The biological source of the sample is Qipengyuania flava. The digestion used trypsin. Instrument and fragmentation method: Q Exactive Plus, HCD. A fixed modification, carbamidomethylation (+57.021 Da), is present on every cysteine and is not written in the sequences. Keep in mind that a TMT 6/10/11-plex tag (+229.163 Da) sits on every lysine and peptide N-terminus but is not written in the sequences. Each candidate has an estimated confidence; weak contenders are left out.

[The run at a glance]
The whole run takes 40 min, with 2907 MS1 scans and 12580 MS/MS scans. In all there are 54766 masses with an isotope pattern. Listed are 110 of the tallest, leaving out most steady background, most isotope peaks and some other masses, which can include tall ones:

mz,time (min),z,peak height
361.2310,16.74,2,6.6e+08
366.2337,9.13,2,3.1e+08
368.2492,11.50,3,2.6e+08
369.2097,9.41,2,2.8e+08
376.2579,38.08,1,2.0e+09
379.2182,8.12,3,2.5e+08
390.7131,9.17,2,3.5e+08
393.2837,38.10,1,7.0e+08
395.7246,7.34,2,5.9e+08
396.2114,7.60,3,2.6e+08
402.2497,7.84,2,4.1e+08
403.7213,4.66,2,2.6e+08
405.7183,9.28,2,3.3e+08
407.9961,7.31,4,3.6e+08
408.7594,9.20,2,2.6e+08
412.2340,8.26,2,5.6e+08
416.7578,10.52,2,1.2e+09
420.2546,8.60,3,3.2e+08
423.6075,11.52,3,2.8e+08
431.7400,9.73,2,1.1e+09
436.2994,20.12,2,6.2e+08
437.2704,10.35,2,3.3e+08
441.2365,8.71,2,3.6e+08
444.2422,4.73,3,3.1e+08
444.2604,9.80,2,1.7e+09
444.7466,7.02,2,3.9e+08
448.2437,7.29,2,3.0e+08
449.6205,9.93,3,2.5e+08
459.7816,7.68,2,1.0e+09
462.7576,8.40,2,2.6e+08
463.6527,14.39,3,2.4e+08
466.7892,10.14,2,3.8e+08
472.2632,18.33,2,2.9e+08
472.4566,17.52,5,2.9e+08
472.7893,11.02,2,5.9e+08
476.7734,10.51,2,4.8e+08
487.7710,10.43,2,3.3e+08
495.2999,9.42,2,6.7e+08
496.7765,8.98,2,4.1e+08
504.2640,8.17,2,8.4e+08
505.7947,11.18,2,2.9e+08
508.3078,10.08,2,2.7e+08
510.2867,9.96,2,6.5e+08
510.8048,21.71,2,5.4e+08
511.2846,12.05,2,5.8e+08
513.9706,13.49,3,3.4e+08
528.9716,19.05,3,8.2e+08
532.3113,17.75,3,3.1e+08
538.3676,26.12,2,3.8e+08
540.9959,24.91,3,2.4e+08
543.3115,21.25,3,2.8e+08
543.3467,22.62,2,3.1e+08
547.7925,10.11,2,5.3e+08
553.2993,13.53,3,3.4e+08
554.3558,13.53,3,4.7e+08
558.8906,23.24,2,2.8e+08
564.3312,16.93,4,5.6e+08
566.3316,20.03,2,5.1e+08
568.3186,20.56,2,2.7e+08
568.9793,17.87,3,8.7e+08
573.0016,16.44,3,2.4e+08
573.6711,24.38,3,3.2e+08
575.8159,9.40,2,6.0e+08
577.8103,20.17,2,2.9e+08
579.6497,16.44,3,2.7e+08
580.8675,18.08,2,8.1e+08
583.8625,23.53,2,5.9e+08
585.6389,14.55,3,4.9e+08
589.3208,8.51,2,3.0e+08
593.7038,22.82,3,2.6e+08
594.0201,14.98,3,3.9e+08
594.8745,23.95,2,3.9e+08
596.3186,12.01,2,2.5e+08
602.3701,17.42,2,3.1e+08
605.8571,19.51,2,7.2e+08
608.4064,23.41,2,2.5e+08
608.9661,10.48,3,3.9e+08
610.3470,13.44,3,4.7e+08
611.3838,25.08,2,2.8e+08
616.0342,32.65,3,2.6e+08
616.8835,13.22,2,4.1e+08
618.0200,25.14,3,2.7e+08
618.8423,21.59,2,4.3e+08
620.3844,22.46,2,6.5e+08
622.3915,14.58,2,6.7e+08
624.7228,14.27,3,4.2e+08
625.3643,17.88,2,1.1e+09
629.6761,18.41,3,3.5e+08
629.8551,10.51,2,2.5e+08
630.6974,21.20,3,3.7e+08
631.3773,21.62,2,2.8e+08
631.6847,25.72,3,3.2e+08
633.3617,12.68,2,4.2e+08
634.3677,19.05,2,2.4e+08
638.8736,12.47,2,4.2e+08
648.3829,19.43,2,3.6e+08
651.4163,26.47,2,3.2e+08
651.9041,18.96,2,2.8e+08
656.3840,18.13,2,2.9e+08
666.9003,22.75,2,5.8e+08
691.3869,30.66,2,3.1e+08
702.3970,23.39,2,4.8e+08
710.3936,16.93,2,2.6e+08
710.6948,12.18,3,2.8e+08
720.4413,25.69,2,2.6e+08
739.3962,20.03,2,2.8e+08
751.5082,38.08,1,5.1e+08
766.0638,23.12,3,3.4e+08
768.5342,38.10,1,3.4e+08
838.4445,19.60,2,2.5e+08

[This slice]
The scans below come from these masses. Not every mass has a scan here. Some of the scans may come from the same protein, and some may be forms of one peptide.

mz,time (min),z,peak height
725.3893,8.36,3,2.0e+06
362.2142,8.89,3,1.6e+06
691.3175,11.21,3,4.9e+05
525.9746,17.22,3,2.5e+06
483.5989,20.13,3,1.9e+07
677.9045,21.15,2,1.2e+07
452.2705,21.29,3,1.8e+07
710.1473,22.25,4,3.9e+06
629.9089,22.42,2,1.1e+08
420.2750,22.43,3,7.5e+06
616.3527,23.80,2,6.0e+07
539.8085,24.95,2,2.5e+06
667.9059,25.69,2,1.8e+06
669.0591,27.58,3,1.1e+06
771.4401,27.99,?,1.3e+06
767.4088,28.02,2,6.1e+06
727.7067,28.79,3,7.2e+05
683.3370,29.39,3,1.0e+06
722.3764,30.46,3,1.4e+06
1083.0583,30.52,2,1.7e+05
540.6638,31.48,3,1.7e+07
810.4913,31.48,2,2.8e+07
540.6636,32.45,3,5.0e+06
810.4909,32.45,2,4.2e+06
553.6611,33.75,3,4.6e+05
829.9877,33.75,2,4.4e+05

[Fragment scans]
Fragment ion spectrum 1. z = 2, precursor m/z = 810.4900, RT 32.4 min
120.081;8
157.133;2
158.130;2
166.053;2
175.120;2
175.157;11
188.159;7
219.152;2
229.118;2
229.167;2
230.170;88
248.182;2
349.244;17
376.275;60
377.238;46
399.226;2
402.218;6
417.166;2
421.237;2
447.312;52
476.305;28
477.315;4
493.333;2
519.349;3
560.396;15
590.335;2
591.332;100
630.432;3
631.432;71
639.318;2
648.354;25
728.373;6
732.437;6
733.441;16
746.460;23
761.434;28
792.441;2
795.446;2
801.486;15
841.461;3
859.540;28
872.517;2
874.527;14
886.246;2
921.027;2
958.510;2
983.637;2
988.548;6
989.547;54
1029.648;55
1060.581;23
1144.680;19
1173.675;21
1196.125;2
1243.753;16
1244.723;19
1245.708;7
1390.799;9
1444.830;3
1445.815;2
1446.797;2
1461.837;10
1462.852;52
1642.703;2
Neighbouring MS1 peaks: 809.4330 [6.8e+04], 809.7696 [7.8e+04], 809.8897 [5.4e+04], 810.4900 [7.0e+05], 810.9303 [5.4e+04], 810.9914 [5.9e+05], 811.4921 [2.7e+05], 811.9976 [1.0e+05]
Possible sequences:
- FVN(+0.98)GILDAIAK: 99%
Source protein: Transcription antitermination protein NusB (nusB, A0A222EX52, Qipengyuania flava)
Peak labels:
120.08,immonium F
229.12,internal LD
230.17,cleaved tag
349.24,a1
376.28,y1
377.24,b1
399.23,internal N(+0.98)GIL
447.31,y2
476.31,b2
560.40,y3
591.33,b3
631.43,y4
648.35,b4
733.44,a5
746.46,y5
761.43,b5
801.49,precursor-18^2
859.54,y6
874.53,b6
989.55,b7
1029.65,y8
1060.58,b8
1144.68,y9
1173.68,b9
1243.75,y10

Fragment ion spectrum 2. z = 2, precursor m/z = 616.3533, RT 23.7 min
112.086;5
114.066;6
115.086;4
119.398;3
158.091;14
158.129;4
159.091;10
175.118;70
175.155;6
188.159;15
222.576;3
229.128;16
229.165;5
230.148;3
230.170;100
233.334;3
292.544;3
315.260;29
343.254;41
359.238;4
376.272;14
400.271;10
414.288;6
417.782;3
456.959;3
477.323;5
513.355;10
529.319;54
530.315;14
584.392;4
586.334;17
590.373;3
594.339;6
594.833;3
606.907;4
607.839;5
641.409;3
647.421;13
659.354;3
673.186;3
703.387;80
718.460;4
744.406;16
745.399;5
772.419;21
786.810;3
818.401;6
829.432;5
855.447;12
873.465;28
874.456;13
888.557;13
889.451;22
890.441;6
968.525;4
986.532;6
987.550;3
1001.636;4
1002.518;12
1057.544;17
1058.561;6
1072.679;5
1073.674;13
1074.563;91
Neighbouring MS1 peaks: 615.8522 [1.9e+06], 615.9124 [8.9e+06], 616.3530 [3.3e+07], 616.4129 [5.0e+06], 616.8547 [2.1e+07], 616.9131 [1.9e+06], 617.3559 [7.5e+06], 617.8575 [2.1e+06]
Possible sequences:
- LADGWTLAR: 99%
Source protein: Transcription antitermination protein NusB (nusB, A0A222EX52, Qipengyuania flava)
Peak labels:
112.09,immonium R-17
158.09,y1-17
159.09,immonium W
175.12,y1
229.13,y2-17
230.17,cleaved tag
315.26,a1
343.25,b1
359.24,y3
414.29,b2
529.32,b3
586.33,b4
607.84,precursor-17^2
703.39,y6
772.42,b5
818.40,y7
855.45,b6-18
873.47,b6
889.45,y8
968.53,b7-18
986.53,b7

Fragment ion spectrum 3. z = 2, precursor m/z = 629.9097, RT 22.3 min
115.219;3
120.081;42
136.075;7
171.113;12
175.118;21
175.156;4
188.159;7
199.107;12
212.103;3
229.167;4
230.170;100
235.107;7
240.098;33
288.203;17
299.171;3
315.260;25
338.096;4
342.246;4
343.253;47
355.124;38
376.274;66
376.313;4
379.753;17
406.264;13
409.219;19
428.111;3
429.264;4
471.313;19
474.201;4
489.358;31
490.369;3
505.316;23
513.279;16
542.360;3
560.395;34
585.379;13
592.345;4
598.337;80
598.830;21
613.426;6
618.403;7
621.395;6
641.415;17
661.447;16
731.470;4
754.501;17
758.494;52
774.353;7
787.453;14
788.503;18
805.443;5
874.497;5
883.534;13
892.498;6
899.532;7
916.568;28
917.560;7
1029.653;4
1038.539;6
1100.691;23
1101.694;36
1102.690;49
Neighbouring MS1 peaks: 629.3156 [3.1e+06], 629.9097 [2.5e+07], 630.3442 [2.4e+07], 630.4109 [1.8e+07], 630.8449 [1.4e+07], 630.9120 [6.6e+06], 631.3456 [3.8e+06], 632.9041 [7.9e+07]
Possible sequences:
- IQGLIEK: 98%
Source protein: Aldehyde dehydrogenase family protein (D0Y83_05360, A0A5P6N9W6, Qipengyuania flava)
Peak labels:
230.17,cleaved tag
299.17,internal QGL
315.26,a1
343.25,b1
376.27,y1
471.31,b2
505.32,y2
618.40,y3
621.40,precursor-17^2
641.42,b4
754.50,b5
788.50,y5
883.53,b6
899.53,y6-17
916.57,y6

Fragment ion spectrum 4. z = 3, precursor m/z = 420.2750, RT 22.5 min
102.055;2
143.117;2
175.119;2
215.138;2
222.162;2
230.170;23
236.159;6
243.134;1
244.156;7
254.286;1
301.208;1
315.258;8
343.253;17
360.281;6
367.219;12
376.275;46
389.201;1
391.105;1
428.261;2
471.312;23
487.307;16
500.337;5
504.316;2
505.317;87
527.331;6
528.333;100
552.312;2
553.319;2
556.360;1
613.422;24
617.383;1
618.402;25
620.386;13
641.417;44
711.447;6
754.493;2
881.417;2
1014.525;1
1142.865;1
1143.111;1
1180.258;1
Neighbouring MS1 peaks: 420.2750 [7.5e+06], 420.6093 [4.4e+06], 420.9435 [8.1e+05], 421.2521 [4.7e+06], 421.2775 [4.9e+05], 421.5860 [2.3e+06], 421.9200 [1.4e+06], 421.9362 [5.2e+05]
The same neutral mass as scan 3, in a different charge state and at about the same time. Recurring here: scan 3's b1, b2, b4, b5, y1, y2 and y3.
Possible sequences:
- IQGLIEK: 99%
Source protein: Aldehyde dehydrogenase family protein (D0Y83_05360, A0A5P6N9W6, Qipengyuania flava)
Peak labels:
102.06,immonium E
215.14,internal IE-28
230.17,cleaved tag
243.13,internal IE
244.16,y2-18^2
315.26,a1
343.25,b1
376.28,y1
471.31,b2
487.31,y2-18
500.34,a3
505.32,y2
528.33,b3
613.42,a4
618.40,y3
641.42,b4
754.49,b5

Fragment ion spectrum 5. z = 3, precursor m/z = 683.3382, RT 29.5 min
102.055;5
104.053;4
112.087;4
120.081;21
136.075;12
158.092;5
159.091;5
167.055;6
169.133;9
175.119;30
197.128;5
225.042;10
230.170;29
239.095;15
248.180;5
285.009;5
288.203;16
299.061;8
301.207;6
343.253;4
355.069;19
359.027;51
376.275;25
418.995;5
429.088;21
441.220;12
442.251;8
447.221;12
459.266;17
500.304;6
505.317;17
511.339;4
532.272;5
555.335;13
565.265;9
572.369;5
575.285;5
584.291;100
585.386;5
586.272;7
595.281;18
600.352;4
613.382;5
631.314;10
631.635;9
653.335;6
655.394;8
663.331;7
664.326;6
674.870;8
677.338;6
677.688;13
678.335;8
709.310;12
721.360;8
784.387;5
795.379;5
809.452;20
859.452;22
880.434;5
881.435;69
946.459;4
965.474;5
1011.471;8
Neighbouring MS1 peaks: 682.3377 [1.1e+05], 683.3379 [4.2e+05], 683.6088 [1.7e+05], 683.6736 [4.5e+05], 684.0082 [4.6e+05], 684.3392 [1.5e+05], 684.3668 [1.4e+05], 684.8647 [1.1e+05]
Possible sequences: no reliable match

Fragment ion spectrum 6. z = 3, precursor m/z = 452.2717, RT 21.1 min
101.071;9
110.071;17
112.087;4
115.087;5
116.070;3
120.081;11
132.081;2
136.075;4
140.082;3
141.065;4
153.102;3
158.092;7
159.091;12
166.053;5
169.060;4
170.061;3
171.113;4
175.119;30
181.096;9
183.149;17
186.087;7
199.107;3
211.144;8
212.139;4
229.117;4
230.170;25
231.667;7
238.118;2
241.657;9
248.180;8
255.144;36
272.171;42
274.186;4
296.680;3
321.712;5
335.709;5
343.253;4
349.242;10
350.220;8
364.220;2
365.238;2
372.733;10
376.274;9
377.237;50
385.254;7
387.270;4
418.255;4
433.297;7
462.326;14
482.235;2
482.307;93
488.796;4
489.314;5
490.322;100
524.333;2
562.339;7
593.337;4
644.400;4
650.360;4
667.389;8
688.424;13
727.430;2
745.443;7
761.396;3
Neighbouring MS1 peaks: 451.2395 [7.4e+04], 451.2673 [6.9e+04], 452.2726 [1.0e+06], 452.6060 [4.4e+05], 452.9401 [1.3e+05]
Possible sequences:
- FIPTGQPIPR: 99%
Source protein: Cobyric acid synthase (cobQ, A0A5P6N7C3, Qipengyuania flava)
Peak labels:
101.07,immonium Q
112.09,immonium R-17
120.08,immonium F
158.09,y1-17
171.11,internal PT-28
175.12,y1
181.10,internal PT-18
183.15,internal IP-28
186.09,internal GQ
199.11,internal PT
211.14,internal IP
230.17,cleaved tag
241.66,y4^2
255.14,y2-17
272.17,y2
349.24,a1
377.24,b1
385.25,y3
462.33,a2
482.31,y4
490.32,b2
593.34,y5-17
650.36,y6-17
667.39,y6
688.42,b4
727.43,b5-18
745.44,b5

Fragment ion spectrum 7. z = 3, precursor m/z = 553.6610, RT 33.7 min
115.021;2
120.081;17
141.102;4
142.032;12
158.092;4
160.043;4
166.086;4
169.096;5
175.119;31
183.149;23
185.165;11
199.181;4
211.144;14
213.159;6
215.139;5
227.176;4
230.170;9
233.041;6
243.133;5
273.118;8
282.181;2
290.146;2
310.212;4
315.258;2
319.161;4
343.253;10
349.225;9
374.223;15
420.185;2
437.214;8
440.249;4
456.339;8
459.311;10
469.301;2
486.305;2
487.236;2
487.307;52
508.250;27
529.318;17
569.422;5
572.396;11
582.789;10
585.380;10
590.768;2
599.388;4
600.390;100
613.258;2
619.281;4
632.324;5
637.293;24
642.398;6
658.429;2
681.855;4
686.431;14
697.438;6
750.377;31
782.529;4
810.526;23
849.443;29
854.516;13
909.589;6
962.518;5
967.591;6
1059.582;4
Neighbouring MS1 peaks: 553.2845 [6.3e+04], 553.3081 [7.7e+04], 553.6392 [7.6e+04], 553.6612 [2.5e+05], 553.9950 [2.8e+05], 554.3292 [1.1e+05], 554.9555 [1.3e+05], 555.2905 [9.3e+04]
Possible sequences:
- GSLLPIVIEAFDR: 99%
Source protein: Cobyric acid synthase (cobQ, A0A5P6N7C3, Qipengyuania flava)
Peak labels:
120.08,immonium F
158.09,y1-17
175.12,y1
183.15,internal LP-28
185.17,internal IV-28
199.18,internal LL-28
211.14,internal LP
213.16,internal IV
215.14,internal IE-28
227.18,internal LL
230.17,cleaved tag
243.13,internal IE
273.12,y2-17
290.15,y2
310.21,internal PIV
374.22,b2
420.19,y3-17
437.21,y3
459.31,a3
469.30,b3-18
487.31,b3
508.25,y4
572.40,a4
600.39,b4
619.28,y5-18
637.29,y5
697.44,b5
750.38,y6
782.53,a6
810.53,b6
849.44,y7
909.59,b7
1059.58,y9

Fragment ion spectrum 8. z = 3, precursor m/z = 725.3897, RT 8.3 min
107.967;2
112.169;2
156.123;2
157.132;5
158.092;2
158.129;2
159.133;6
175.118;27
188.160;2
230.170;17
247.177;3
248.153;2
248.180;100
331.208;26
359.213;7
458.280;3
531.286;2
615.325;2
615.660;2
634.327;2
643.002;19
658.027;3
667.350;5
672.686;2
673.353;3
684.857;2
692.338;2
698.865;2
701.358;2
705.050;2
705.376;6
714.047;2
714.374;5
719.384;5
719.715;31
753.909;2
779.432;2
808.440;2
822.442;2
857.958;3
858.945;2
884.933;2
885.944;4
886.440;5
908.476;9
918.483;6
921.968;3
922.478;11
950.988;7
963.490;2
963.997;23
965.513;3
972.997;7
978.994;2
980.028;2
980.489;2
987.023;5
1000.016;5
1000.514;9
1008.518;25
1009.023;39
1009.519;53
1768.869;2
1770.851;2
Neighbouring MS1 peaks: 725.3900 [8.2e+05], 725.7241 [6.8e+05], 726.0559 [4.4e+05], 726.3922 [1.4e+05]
Possible sequences: not identified

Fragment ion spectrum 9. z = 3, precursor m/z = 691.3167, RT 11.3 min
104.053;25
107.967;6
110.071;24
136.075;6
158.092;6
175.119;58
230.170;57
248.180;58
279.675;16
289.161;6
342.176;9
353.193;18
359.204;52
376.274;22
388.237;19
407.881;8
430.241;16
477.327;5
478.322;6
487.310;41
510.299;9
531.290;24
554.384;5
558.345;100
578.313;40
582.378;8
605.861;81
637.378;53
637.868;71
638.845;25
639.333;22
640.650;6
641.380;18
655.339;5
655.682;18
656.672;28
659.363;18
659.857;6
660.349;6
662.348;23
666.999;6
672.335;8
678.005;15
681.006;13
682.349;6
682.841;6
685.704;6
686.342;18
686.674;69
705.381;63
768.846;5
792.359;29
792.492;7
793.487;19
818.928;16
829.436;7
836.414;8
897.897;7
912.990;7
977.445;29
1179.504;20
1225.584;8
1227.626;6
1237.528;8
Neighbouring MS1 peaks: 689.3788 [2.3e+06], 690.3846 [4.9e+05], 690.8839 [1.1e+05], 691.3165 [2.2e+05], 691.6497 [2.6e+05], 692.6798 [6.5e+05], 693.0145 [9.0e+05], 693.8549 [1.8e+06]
Possible sequences:
- GTVAM(+15.99)MGN(+0.98)SGQTCTAPSR: 90%
Source protein: Aldehyde dehydrogenase family protein (D0Y83_05360, A0A5P6N9W6, Qipengyuania flava)
Peak labels:
104.05,immonium M
158.09,y1-17
175.12,y1
230.17,cleaved tag
342.18,y3-17
359.20,y3
388.24,b2
430.24,y4
487.31,b3
531.29,y5
558.35,b4
641.38,b5-64
705.38,b5
792.36,y7
836.41,b6
977.45,y9
1179.50,y11

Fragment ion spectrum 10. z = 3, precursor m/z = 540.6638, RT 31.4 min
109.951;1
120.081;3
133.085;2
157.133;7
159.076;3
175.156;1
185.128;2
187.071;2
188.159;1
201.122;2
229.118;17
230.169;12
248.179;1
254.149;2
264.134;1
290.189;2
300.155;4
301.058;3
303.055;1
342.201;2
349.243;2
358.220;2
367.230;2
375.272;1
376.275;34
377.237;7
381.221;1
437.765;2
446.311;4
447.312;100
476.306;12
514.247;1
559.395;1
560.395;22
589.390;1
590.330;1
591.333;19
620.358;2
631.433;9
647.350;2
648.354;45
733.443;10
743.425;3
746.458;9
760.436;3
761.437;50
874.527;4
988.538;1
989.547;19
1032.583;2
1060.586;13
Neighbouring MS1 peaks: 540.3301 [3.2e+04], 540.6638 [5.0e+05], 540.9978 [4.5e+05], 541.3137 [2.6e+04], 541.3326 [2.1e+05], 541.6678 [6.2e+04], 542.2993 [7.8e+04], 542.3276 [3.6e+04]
Same neutral mass as scan 1, in a different charge state. The peaks in common include that scan's b6, b7, b8, y1, y2, y3, y4 and y5.
Possible sequences:
- FVN(+0.98)GILDAIAK: 99%
Source protein: Transcription antitermination protein NusB (nusB, A0A222EX52, Qipengyuania flava)
Peak labels:
120.08,immonium F
157.13,internal AI-28
159.08,internal DA-28
185.13,internal AI
187.07,internal DA
201.12,internal LD-28
229.12,internal LD
230.17,cleaved tag
300.16,internal LDA
342.20,internal ILD
349.24,a1
376.28,y1
377.24,b1
447.31,y2
476.31,b2
560.40,y3
591.33,b3
620.36,a4
631.43,y4
648.35,b4
733.44,a5
743.43,b5-18
746.46,y5
761.44,b5
874.53,b6
989.55,b7
1032.58,a8
1060.59,b8

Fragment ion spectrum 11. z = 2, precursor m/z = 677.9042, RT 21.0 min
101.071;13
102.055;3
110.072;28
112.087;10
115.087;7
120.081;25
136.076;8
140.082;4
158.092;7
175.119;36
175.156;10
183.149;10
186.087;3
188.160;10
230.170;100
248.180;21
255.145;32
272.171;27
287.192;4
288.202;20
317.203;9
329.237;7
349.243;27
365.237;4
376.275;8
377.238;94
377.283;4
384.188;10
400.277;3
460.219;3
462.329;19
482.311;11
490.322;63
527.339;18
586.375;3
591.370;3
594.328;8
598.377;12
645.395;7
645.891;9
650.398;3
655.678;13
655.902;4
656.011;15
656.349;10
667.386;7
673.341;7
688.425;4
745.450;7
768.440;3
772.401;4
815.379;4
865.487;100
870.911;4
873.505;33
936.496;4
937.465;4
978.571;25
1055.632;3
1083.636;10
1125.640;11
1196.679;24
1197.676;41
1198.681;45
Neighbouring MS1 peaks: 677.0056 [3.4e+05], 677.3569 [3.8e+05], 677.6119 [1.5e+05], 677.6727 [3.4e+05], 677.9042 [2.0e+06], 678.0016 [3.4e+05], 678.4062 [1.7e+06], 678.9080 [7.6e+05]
The same neutral mass as scan 6, at another charge and at about the same time. Recurring here: scan 6's b1, b2, b4, b5, y1, y2, y4 and y6.
Possible sequences:
- FIPTGQPIPR: 99%
Source protein: Cobyric acid synthase (cobQ, A0A5P6N7C3, Qipengyuania flava)
Peak labels:
101.07,immonium Q
112.09,immonium R-17
120.08,immonium F
158.09,y1-17
175.12,y1
186.09,internal GQ
230.17,cleaved tag
255.15,y2-17
272.17,y2
349.24,a1
377.24,b1
384.19,internal PTGQ
462.33,a2
482.31,y4
490.32,b2
667.39,y6
688.43,b4
745.45,b5
768.44,y7
865.49,y8
873.51,b6
978.57,y9
1083.64,b8

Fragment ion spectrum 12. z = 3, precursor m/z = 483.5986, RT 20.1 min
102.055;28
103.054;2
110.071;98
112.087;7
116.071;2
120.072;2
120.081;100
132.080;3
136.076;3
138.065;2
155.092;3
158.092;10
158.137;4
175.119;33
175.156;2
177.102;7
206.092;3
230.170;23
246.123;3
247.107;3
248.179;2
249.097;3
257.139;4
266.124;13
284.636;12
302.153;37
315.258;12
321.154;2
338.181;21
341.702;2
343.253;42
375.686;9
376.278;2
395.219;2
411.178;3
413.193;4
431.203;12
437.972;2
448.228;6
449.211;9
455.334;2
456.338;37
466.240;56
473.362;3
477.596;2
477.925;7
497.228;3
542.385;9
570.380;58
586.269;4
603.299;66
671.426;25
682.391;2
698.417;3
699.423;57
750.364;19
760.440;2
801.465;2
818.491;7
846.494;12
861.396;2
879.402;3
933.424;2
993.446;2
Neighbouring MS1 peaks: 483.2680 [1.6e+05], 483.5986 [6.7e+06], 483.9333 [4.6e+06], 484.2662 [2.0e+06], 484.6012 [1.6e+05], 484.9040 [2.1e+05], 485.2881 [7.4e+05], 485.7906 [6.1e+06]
Possible sequences:
- LLNEFHQYR: 99%
Source protein: Transcription antitermination protein NusB (nusB, A0A222EX52, Qipengyuania flava)
Peak labels:
102.06,immonium E
110.07,immonium H
112.09,immonium R-17
120.08,immonium F
136.08,immonium Y
158.09,y1-17
175.12,y1
230.17,cleaved tag
266.12,internal HQ
302.15,y4^2
315.26,a1
321.15,y2-17
338.18,y2
343.25,b1
375.69,y5^2
413.19,internal FHQ
431.20,y6-18^2
448.23,y3-18
449.21,y3-17
456.34,b2
466.24,y3
477.60,precursor-18^3
477.93,precursor-17^3
497.23,y7^2
542.39,a3
570.38,b3
586.27,y4-17
603.30,y4
671.43,a4
682.39,b4-17
699.42,b4
750.36,y5
818.49,a5
846.49,b5
861.40,y6-18
879.40,y6
993.45,y7

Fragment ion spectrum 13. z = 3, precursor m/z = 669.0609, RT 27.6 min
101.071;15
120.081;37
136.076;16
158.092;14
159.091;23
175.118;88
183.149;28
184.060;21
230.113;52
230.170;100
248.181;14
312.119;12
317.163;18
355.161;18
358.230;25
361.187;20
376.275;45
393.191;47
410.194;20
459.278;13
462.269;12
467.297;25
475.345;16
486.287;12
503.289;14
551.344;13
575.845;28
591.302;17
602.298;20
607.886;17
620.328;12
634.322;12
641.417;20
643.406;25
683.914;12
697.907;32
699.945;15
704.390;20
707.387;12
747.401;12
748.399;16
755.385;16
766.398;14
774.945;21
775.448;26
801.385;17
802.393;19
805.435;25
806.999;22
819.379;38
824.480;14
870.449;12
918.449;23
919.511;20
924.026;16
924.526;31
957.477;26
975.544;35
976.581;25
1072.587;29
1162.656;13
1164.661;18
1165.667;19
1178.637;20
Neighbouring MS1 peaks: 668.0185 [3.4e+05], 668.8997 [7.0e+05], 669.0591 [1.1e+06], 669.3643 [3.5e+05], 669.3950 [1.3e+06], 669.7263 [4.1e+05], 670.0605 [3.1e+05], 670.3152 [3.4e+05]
Possible sequences:
- QFAKPALALVDSMR: 99%
Source protein: prephenate dehydratase (D0Y83_05320, A0A5P6N9R6, Qipengyuania flava)
Peak labels:
101.07,immonium Q
120.08,immonium F
158.09,y1-17
175.12,y1
230.17,cleaved tag
358.23,b1
393.19,y3
467.30,b4^2
551.34,b6^2
607.89,b7^2
643.41,b8^2
699.95,b9^2
807.00,b11^2
824.48,y13^2
975.54,y9
1072.59,y10

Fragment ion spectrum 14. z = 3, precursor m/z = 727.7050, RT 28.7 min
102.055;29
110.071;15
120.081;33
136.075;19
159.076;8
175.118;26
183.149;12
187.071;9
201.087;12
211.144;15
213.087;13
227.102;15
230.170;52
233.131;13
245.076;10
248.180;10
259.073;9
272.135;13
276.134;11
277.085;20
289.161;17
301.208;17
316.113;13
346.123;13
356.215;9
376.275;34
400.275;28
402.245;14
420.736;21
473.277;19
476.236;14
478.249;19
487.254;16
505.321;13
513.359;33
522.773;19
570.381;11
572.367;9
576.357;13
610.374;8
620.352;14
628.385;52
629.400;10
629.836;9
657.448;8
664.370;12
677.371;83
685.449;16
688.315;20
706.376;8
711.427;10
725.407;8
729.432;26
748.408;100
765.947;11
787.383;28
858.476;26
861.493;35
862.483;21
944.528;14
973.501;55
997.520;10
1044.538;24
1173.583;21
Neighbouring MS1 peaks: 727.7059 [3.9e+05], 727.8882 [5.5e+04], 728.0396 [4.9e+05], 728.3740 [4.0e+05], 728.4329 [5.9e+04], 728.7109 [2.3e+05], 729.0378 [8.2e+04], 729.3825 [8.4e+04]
Possible sequences:
- AVIDTEDAEM(+15.99)IAGFAINR: 99%
Source protein: Cobyric acid synthase (cobQ, A0A5P6N7C3, Qipengyuania flava)
Peak labels:
102.06,immonium E
120.08,immonium F
159.08,internal DA-28
175.12,y1
187.07,internal DA
201.09,internal AE
230.17,cleaved tag
245.08,internal ED
259.07,internal EM(+15.99)-18
272.14,y2-17
276.13,internal AGF
277.09,internal EM(+15.99)
289.16,y2
301.21,b1
316.11,internal EDA
346.12,internal DTE
400.28,b2
402.25,y3
473.28,y4
513.36,b3
610.37,b4-18
620.35,y5
628.39,b4
677.37,y6
706.38,precursor-64^3
711.43,b5-18
729.43,b5
748.41,y7
858.48,b6
861.49,y8
944.53,y9-64
973.50,b7
1044.54,b8
1173.58,b9

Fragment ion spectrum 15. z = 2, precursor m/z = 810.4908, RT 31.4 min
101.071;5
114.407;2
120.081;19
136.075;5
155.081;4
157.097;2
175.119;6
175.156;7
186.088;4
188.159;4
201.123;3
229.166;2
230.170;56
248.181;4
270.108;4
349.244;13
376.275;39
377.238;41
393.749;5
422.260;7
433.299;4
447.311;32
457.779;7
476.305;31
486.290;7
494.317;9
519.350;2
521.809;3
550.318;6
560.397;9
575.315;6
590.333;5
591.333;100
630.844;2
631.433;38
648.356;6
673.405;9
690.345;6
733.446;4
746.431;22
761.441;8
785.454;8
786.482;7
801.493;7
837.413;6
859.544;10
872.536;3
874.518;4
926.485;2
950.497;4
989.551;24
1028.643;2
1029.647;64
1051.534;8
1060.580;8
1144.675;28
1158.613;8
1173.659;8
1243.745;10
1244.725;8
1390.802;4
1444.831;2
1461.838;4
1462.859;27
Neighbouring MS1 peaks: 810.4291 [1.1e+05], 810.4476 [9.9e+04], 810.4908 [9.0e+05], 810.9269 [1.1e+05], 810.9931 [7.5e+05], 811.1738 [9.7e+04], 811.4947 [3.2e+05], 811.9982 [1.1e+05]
The same precursor as scan 1. Shared peaks include scan 1's y1, y2, y3, y4, y6, y8, y9 and y10.
Possible sequences:
- FVN(+0.98)GILDAIAK: 99%
Source protein: Transcription antitermination protein NusB (nusB, A0A222EX52, Qipengyuania flava)
Peak labels:
120.08,immonium F
230.17,cleaved tag
349.24,a1
376.28,y1
377.24,b1
447.31,y2
476.31,b2
560.40,y3
591.33,b3
631.43,y4
648.36,b4
733.45,a5
761.44,b5
801.49,precursor-18^2
859.54,y6
874.52,b6
989.55,b7
1029.65,y8
1060.58,b8
1144.68,y9
1173.66,b9
1243.75,y10

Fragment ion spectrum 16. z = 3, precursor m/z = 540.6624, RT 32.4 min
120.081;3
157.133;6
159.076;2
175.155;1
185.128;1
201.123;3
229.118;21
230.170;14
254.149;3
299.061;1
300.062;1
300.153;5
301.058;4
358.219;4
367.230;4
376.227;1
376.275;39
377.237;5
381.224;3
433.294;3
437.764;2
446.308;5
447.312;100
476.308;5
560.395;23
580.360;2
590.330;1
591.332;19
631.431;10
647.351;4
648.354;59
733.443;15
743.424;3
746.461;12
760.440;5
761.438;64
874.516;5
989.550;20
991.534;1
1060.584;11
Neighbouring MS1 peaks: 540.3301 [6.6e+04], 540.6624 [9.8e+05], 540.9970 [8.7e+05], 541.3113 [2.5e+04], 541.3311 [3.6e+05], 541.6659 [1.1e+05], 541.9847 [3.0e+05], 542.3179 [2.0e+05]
Same neutral mass as scan 1, at another charge and at about the same time. Shared peaks include scan 1's b6, b7, b8, y1, y2, y3, y4 and y5.
Possible sequences:
- FVN(+0.98)GILDAIAK: 99%
Source protein: Transcription antitermination protein NusB (nusB, A0A222EX52, Qipengyuania flava)
Peak labels:
120.08,immonium F
157.13,internal AI-28
185.13,internal AI
201.12,internal LD-28
229.12,internal LD
230.17,cleaved tag
300.15,internal LDA
376.28,y1
377.24,b1
447.31,y2
476.31,b2
560.40,y3
591.33,b3
631.43,y4
648.35,b4
733.44,a5
743.42,b5-18
746.46,y5
761.44,b5
874.52,b6
989.55,b7
1060.58,b8

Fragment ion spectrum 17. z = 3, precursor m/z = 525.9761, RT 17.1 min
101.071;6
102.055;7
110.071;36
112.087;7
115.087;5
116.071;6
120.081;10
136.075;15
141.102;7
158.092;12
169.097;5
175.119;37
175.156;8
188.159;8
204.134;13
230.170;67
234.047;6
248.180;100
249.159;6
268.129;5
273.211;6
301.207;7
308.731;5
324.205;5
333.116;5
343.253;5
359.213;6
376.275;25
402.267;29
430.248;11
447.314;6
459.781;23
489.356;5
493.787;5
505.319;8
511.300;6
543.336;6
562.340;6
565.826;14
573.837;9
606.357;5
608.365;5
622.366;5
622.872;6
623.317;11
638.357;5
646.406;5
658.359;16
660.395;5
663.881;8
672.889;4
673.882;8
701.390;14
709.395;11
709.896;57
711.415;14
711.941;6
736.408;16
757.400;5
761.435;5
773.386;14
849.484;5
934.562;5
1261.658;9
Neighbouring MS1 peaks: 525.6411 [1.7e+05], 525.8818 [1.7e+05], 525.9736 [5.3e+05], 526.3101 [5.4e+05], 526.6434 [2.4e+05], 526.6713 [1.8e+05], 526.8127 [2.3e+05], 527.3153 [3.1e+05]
Possible sequences:
- AEIDDKLTGR: 99%
Source protein: Transcription antitermination protein NusB (nusB, A0A222EX52, Qipengyuania flava)
Peak labels:
102.06,immonium E
112.09,immonium R-17
158.09,y1-17
175.12,y1
230.17,cleaved tag
273.21,a1
301.21,b1
402.27,y5^2
430.25,b2
459.78,y6^2
543.34,b3
565.83,b6^2
573.84,y8^2
622.37,b7^2
622.87,b7^2 isotope
638.36,y9^2
658.36,b4
663.88,b8-18^2
672.89,b8^2
773.39,b5

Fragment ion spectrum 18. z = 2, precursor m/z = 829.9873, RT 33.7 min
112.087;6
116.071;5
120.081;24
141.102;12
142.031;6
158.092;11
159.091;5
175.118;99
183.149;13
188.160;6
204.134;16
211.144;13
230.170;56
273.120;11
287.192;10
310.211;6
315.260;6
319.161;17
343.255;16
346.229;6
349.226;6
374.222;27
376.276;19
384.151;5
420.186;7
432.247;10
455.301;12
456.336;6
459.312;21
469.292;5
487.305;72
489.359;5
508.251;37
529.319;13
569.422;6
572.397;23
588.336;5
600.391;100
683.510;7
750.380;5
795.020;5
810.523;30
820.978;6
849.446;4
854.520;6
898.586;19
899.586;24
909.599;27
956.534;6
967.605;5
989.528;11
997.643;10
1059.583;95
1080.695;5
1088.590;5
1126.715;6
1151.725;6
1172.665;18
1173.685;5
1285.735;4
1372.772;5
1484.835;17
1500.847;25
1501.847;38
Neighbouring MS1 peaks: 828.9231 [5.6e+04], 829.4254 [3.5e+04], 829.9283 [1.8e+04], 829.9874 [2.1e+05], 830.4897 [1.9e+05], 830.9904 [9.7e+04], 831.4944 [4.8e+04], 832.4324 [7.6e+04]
Same neutral mass as scan 7, in a different charge state and at about the same time. Recurring here: scan 7's b4, b6, b7, y1, y4, y6, y7 and y9.
Possible sequences:
- GSLLPIVIEAFDR: 99%
Source protein: Cobyric acid synthase (cobQ, A0A5P6N7C3, Qipengyuania flava)
Peak labels:
112.09,immonium R-17
120.08,immonium F
158.09,y1-17
175.12,y1
183.15,internal LP-28
211.14,internal LP
230.17,cleaved tag
273.12,y2-17
287.19,b1
310.21,internal PIV
346.23,a2
374.22,b2
420.19,y3-17
459.31,a3
469.29,b3-18
487.31,b3
508.25,y4
572.40,a4
600.39,b4
750.38,y6
810.52,b6
820.98,precursor-18^2
849.45,y7
909.60,b7
1059.58,y9
1151.73,b9
1172.67,y10
1285.74,y11
1372.77,y12
1484.84,b12

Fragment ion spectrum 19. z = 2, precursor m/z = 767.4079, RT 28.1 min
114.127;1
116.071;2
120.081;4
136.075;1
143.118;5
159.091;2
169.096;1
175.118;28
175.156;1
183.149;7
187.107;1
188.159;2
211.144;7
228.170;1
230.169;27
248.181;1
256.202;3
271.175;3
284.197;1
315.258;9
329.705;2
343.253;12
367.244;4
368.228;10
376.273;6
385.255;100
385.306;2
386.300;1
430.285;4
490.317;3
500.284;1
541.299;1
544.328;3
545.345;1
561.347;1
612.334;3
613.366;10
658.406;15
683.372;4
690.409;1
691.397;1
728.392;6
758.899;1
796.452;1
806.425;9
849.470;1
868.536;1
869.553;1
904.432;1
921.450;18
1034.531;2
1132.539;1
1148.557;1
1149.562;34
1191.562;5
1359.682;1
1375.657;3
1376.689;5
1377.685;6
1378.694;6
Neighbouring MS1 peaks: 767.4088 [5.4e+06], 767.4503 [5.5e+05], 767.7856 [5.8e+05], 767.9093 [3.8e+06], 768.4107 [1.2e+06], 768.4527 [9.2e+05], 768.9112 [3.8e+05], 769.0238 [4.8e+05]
Possible sequences:
- ISNFDDLDPLR: 99%
Source protein: Cobyric acid synthase (cobQ, A0A5P6N7C3, Qipengyuania flava)
Peak labels:
120.08,immonium F
175.12,y1
183.15,internal PL-28
211.14,internal PL
230.17,cleaved tag
271.18,y2-17
315.26,a1
343.25,b1
367.24,y3-18
368.23,y3-17
385.26,y3
430.29,b2
500.28,y4
544.33,b3
613.37,y5
691.40,b4
728.39,y6
758.90,precursor-17^2
806.43,b5
904.43,b6-17
921.45,b6
1034.53,b7
1132.54,b8-17
1149.56,b8
1191.56,y10

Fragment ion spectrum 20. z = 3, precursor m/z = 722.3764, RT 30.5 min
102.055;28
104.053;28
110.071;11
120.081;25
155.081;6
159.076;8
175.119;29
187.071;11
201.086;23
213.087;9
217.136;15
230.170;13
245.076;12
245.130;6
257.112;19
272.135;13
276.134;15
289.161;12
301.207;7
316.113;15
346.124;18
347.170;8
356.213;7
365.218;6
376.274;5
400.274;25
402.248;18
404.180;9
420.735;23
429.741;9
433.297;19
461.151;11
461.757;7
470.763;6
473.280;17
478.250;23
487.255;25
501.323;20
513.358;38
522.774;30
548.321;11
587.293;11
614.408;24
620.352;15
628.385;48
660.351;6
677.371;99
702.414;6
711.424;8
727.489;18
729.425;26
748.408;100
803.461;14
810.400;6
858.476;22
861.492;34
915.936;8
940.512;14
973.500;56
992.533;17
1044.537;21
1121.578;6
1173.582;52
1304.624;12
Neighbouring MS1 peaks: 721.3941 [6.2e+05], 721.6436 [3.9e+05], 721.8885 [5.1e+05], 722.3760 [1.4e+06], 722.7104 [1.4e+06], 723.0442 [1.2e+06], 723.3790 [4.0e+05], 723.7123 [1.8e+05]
Against scan 14, the neutral mass is about 15.99 Da lighter. Shared peaks include that scan's y1, y2, y3, y4, y5, y6, y7 and y8.
Possible sequences:
- AVIDTEDAEMIAGFAINR: 99%
Source protein: Cobyric acid synthase (cobQ, A0A5P6N7C3, Qipengyuania flava)
Peak labels:
102.06,immonium E
104.05,immonium M
120.08,immonium F
159.08,internal DA-28
175.12,y1
187.07,internal DA
201.09,internal AE
217.14,internal MI-28
230.17,cleaved tag
245.08,internal ED
245.13,internal MI
272.14,y2-17
276.13,internal AGF
289.16,y2
301.21,b1
316.11,internal EDA
346.12,internal DTE
347.17,internal AGFA
400.27,b2
402.25,y3
461.15,internal DTED
473.28,y4
513.36,b3
620.35,y5
628.39,b4
660.35,y6-17
677.37,y6
711.42,b5-18
748.41,y7
858.48,b6
861.49,y8
973.50,b7
992.53,y9
1044.54,b8
1121.58,y10
1173.58,b9
1304.62,b10

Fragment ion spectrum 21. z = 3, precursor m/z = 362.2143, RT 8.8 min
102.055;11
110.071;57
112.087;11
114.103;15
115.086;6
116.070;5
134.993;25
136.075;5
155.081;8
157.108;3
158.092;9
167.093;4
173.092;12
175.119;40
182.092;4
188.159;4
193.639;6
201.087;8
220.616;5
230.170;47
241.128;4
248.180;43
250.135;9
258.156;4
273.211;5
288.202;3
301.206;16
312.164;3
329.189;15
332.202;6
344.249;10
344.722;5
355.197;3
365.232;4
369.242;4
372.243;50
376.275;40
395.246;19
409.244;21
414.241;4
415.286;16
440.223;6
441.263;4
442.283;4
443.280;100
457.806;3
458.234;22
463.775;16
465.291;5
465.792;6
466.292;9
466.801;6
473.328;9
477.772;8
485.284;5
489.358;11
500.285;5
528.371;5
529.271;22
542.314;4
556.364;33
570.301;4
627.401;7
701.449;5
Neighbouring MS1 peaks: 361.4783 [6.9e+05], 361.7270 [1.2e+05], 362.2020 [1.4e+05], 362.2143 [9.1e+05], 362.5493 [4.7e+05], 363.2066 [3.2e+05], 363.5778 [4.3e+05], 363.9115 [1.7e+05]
Possible sequences:
- AAAAADPLR: 60%
Source protein: prephenate dehydratase (D0Y83_05320, A0A5P6N9R6, Qipengyuania flava), if the peptide is right
Peak labels:
112.09,immonium R-17
157.11,y1-18
158.09,y1-17
175.12,y1
230.17,cleaved tag
273.21,a1
288.20,y2
301.21,b1
344.25,a2
372.24,b2
415.29,a3
443.28,b3
500.29,y4

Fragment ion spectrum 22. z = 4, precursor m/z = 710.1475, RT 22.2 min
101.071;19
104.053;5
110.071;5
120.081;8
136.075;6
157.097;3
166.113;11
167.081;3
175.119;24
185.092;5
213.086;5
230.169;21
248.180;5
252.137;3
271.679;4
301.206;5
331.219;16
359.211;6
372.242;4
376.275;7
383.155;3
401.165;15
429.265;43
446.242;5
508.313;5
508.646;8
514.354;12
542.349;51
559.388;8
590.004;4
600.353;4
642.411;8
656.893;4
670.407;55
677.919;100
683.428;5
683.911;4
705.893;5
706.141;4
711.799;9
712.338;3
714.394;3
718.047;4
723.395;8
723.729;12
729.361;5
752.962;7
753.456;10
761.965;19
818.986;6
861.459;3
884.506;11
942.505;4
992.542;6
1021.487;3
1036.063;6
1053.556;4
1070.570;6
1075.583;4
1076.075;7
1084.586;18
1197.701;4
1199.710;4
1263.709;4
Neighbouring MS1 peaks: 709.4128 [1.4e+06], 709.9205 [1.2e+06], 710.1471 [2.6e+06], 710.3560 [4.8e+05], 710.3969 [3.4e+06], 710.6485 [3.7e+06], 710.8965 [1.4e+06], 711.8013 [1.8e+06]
Possible sequences:
- AAGLQPSTDMNPLLLKPEGDRR: 99%
Source protein: Cobyric acid synthase (cobQ, A0A5P6N7C3, Qipengyuania flava)
Peak labels:
101.07,immonium Q
104.05,immonium M
157.10,internal PS-28
166.11,y2^2
167.08,internal PS-18
175.12,y1
185.09,internal PS
230.17,cleaved tag
252.14,y4^2
301.21,b1
331.22,y2
372.24,b2
401.17,internal PSTD
429.27,b3
446.24,y3
508.31,y11^3
508.65,y11^3 isotope
514.35,a4
542.35,b4
590.00,y13^3
600.35,y8^2
642.41,a5
656.89,y9^2
670.41,b5
705.89,precursor-17^4
706.14,precursor-17^4 isotope
712.34,y6-17
723.40,y17^3
723.73,y17^3 isotope
729.36,y6
752.96,y11-18^2
753.46,y11-17^2
761.97,y11^2
818.99,y12^2
884.51,y13^2
992.54,y15^2
1036.06,y16^2
1070.57,b9
1075.58,y17-18^2
1076.08,y17-17^2
1084.59,y17^2
1199.71,y8

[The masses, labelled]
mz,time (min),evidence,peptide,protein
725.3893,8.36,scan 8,unknown,-
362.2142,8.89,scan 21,AAAAADPLR (uncertain),"prephenate dehydratase (A0A5P6N9R6), if the peptide is right"
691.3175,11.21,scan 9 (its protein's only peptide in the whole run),GTVAM(+15.99)MGN(+0.98)SGQTCTAPSR,Aldehyde dehydrogenase family protein (A0A5P6N9W6) (rests on one peptide)
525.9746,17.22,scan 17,AEIDDKLTGR,nusB
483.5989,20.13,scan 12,LLNEFHQYR,nusB
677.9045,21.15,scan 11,FIPTGQPIPR,cobQ
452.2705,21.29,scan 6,FIPTGQPIPR,cobQ
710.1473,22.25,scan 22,AAGLQPSTDMNPLLLKPEGDRR,cobQ
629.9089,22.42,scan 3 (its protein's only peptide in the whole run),IQGLIEK,Aldehyde dehydrogenase family protein (A0A5P6N9W6) (rests on one peptide)
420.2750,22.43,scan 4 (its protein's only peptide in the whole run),IQGLIEK,Aldehyde dehydrogenase family protein (A0A5P6N9W6) (rests on one peptide)
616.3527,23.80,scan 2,LADGWTLAR,nusB
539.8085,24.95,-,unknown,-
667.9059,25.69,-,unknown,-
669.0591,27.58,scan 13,QFAKPALALVDSMR,prephenate dehydratase (A0A5P6N9R6)
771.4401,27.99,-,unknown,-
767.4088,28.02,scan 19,ISNFDDLDPLR,cobQ
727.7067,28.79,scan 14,AVIDTEDAEM(+15.99)IAGFAINR,cobQ
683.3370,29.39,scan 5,unknown,-
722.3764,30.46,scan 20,AVIDTEDAEMIAGFAINR,cobQ
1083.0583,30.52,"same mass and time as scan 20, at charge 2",AVIDTEDAEMIAGFAINR,cobQ
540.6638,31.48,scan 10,FVN(+0.98)GILDAIAK,nusB
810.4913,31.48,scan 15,FVN(+0.98)GILDAIAK,nusB
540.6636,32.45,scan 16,FVN(+0.98)GILDAIAK,nusB
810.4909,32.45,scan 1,FVN(+0.98)GILDAIAK,nusB
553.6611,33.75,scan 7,GSLLPIVIEAFDR,cobQ
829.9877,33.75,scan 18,GSLLPIVIEAFDR,cobQ

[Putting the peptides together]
- Scans 1, 2, 10, 12, 15, 16 and 17: 4 peptides of Transcription antitermination protein NusB (nusB, A0A222EX52, Qipengyuania flava). These scans cover residues 34-42, 72-90 and 136-146 of its 150 residues.
- Scans 3, 4 and 9: 2 peptides of Aldehyde dehydrogenase family protein (D0Y83_05360, A0A5P6N9W6, Qipengyuania flava). These scans cover residues 267-284 and 329-335 of its 472 residues.
- Scans 6, 7, 11, 14, 18, 19, 20 and 22: 5 peptides of Cobyric acid synthase (cobQ, A0A5P6N7C3, Qipengyuania flava). These scans cover residues 66-87, 110-122, 181-198, 262-272 and 281-290 of its 486 residues.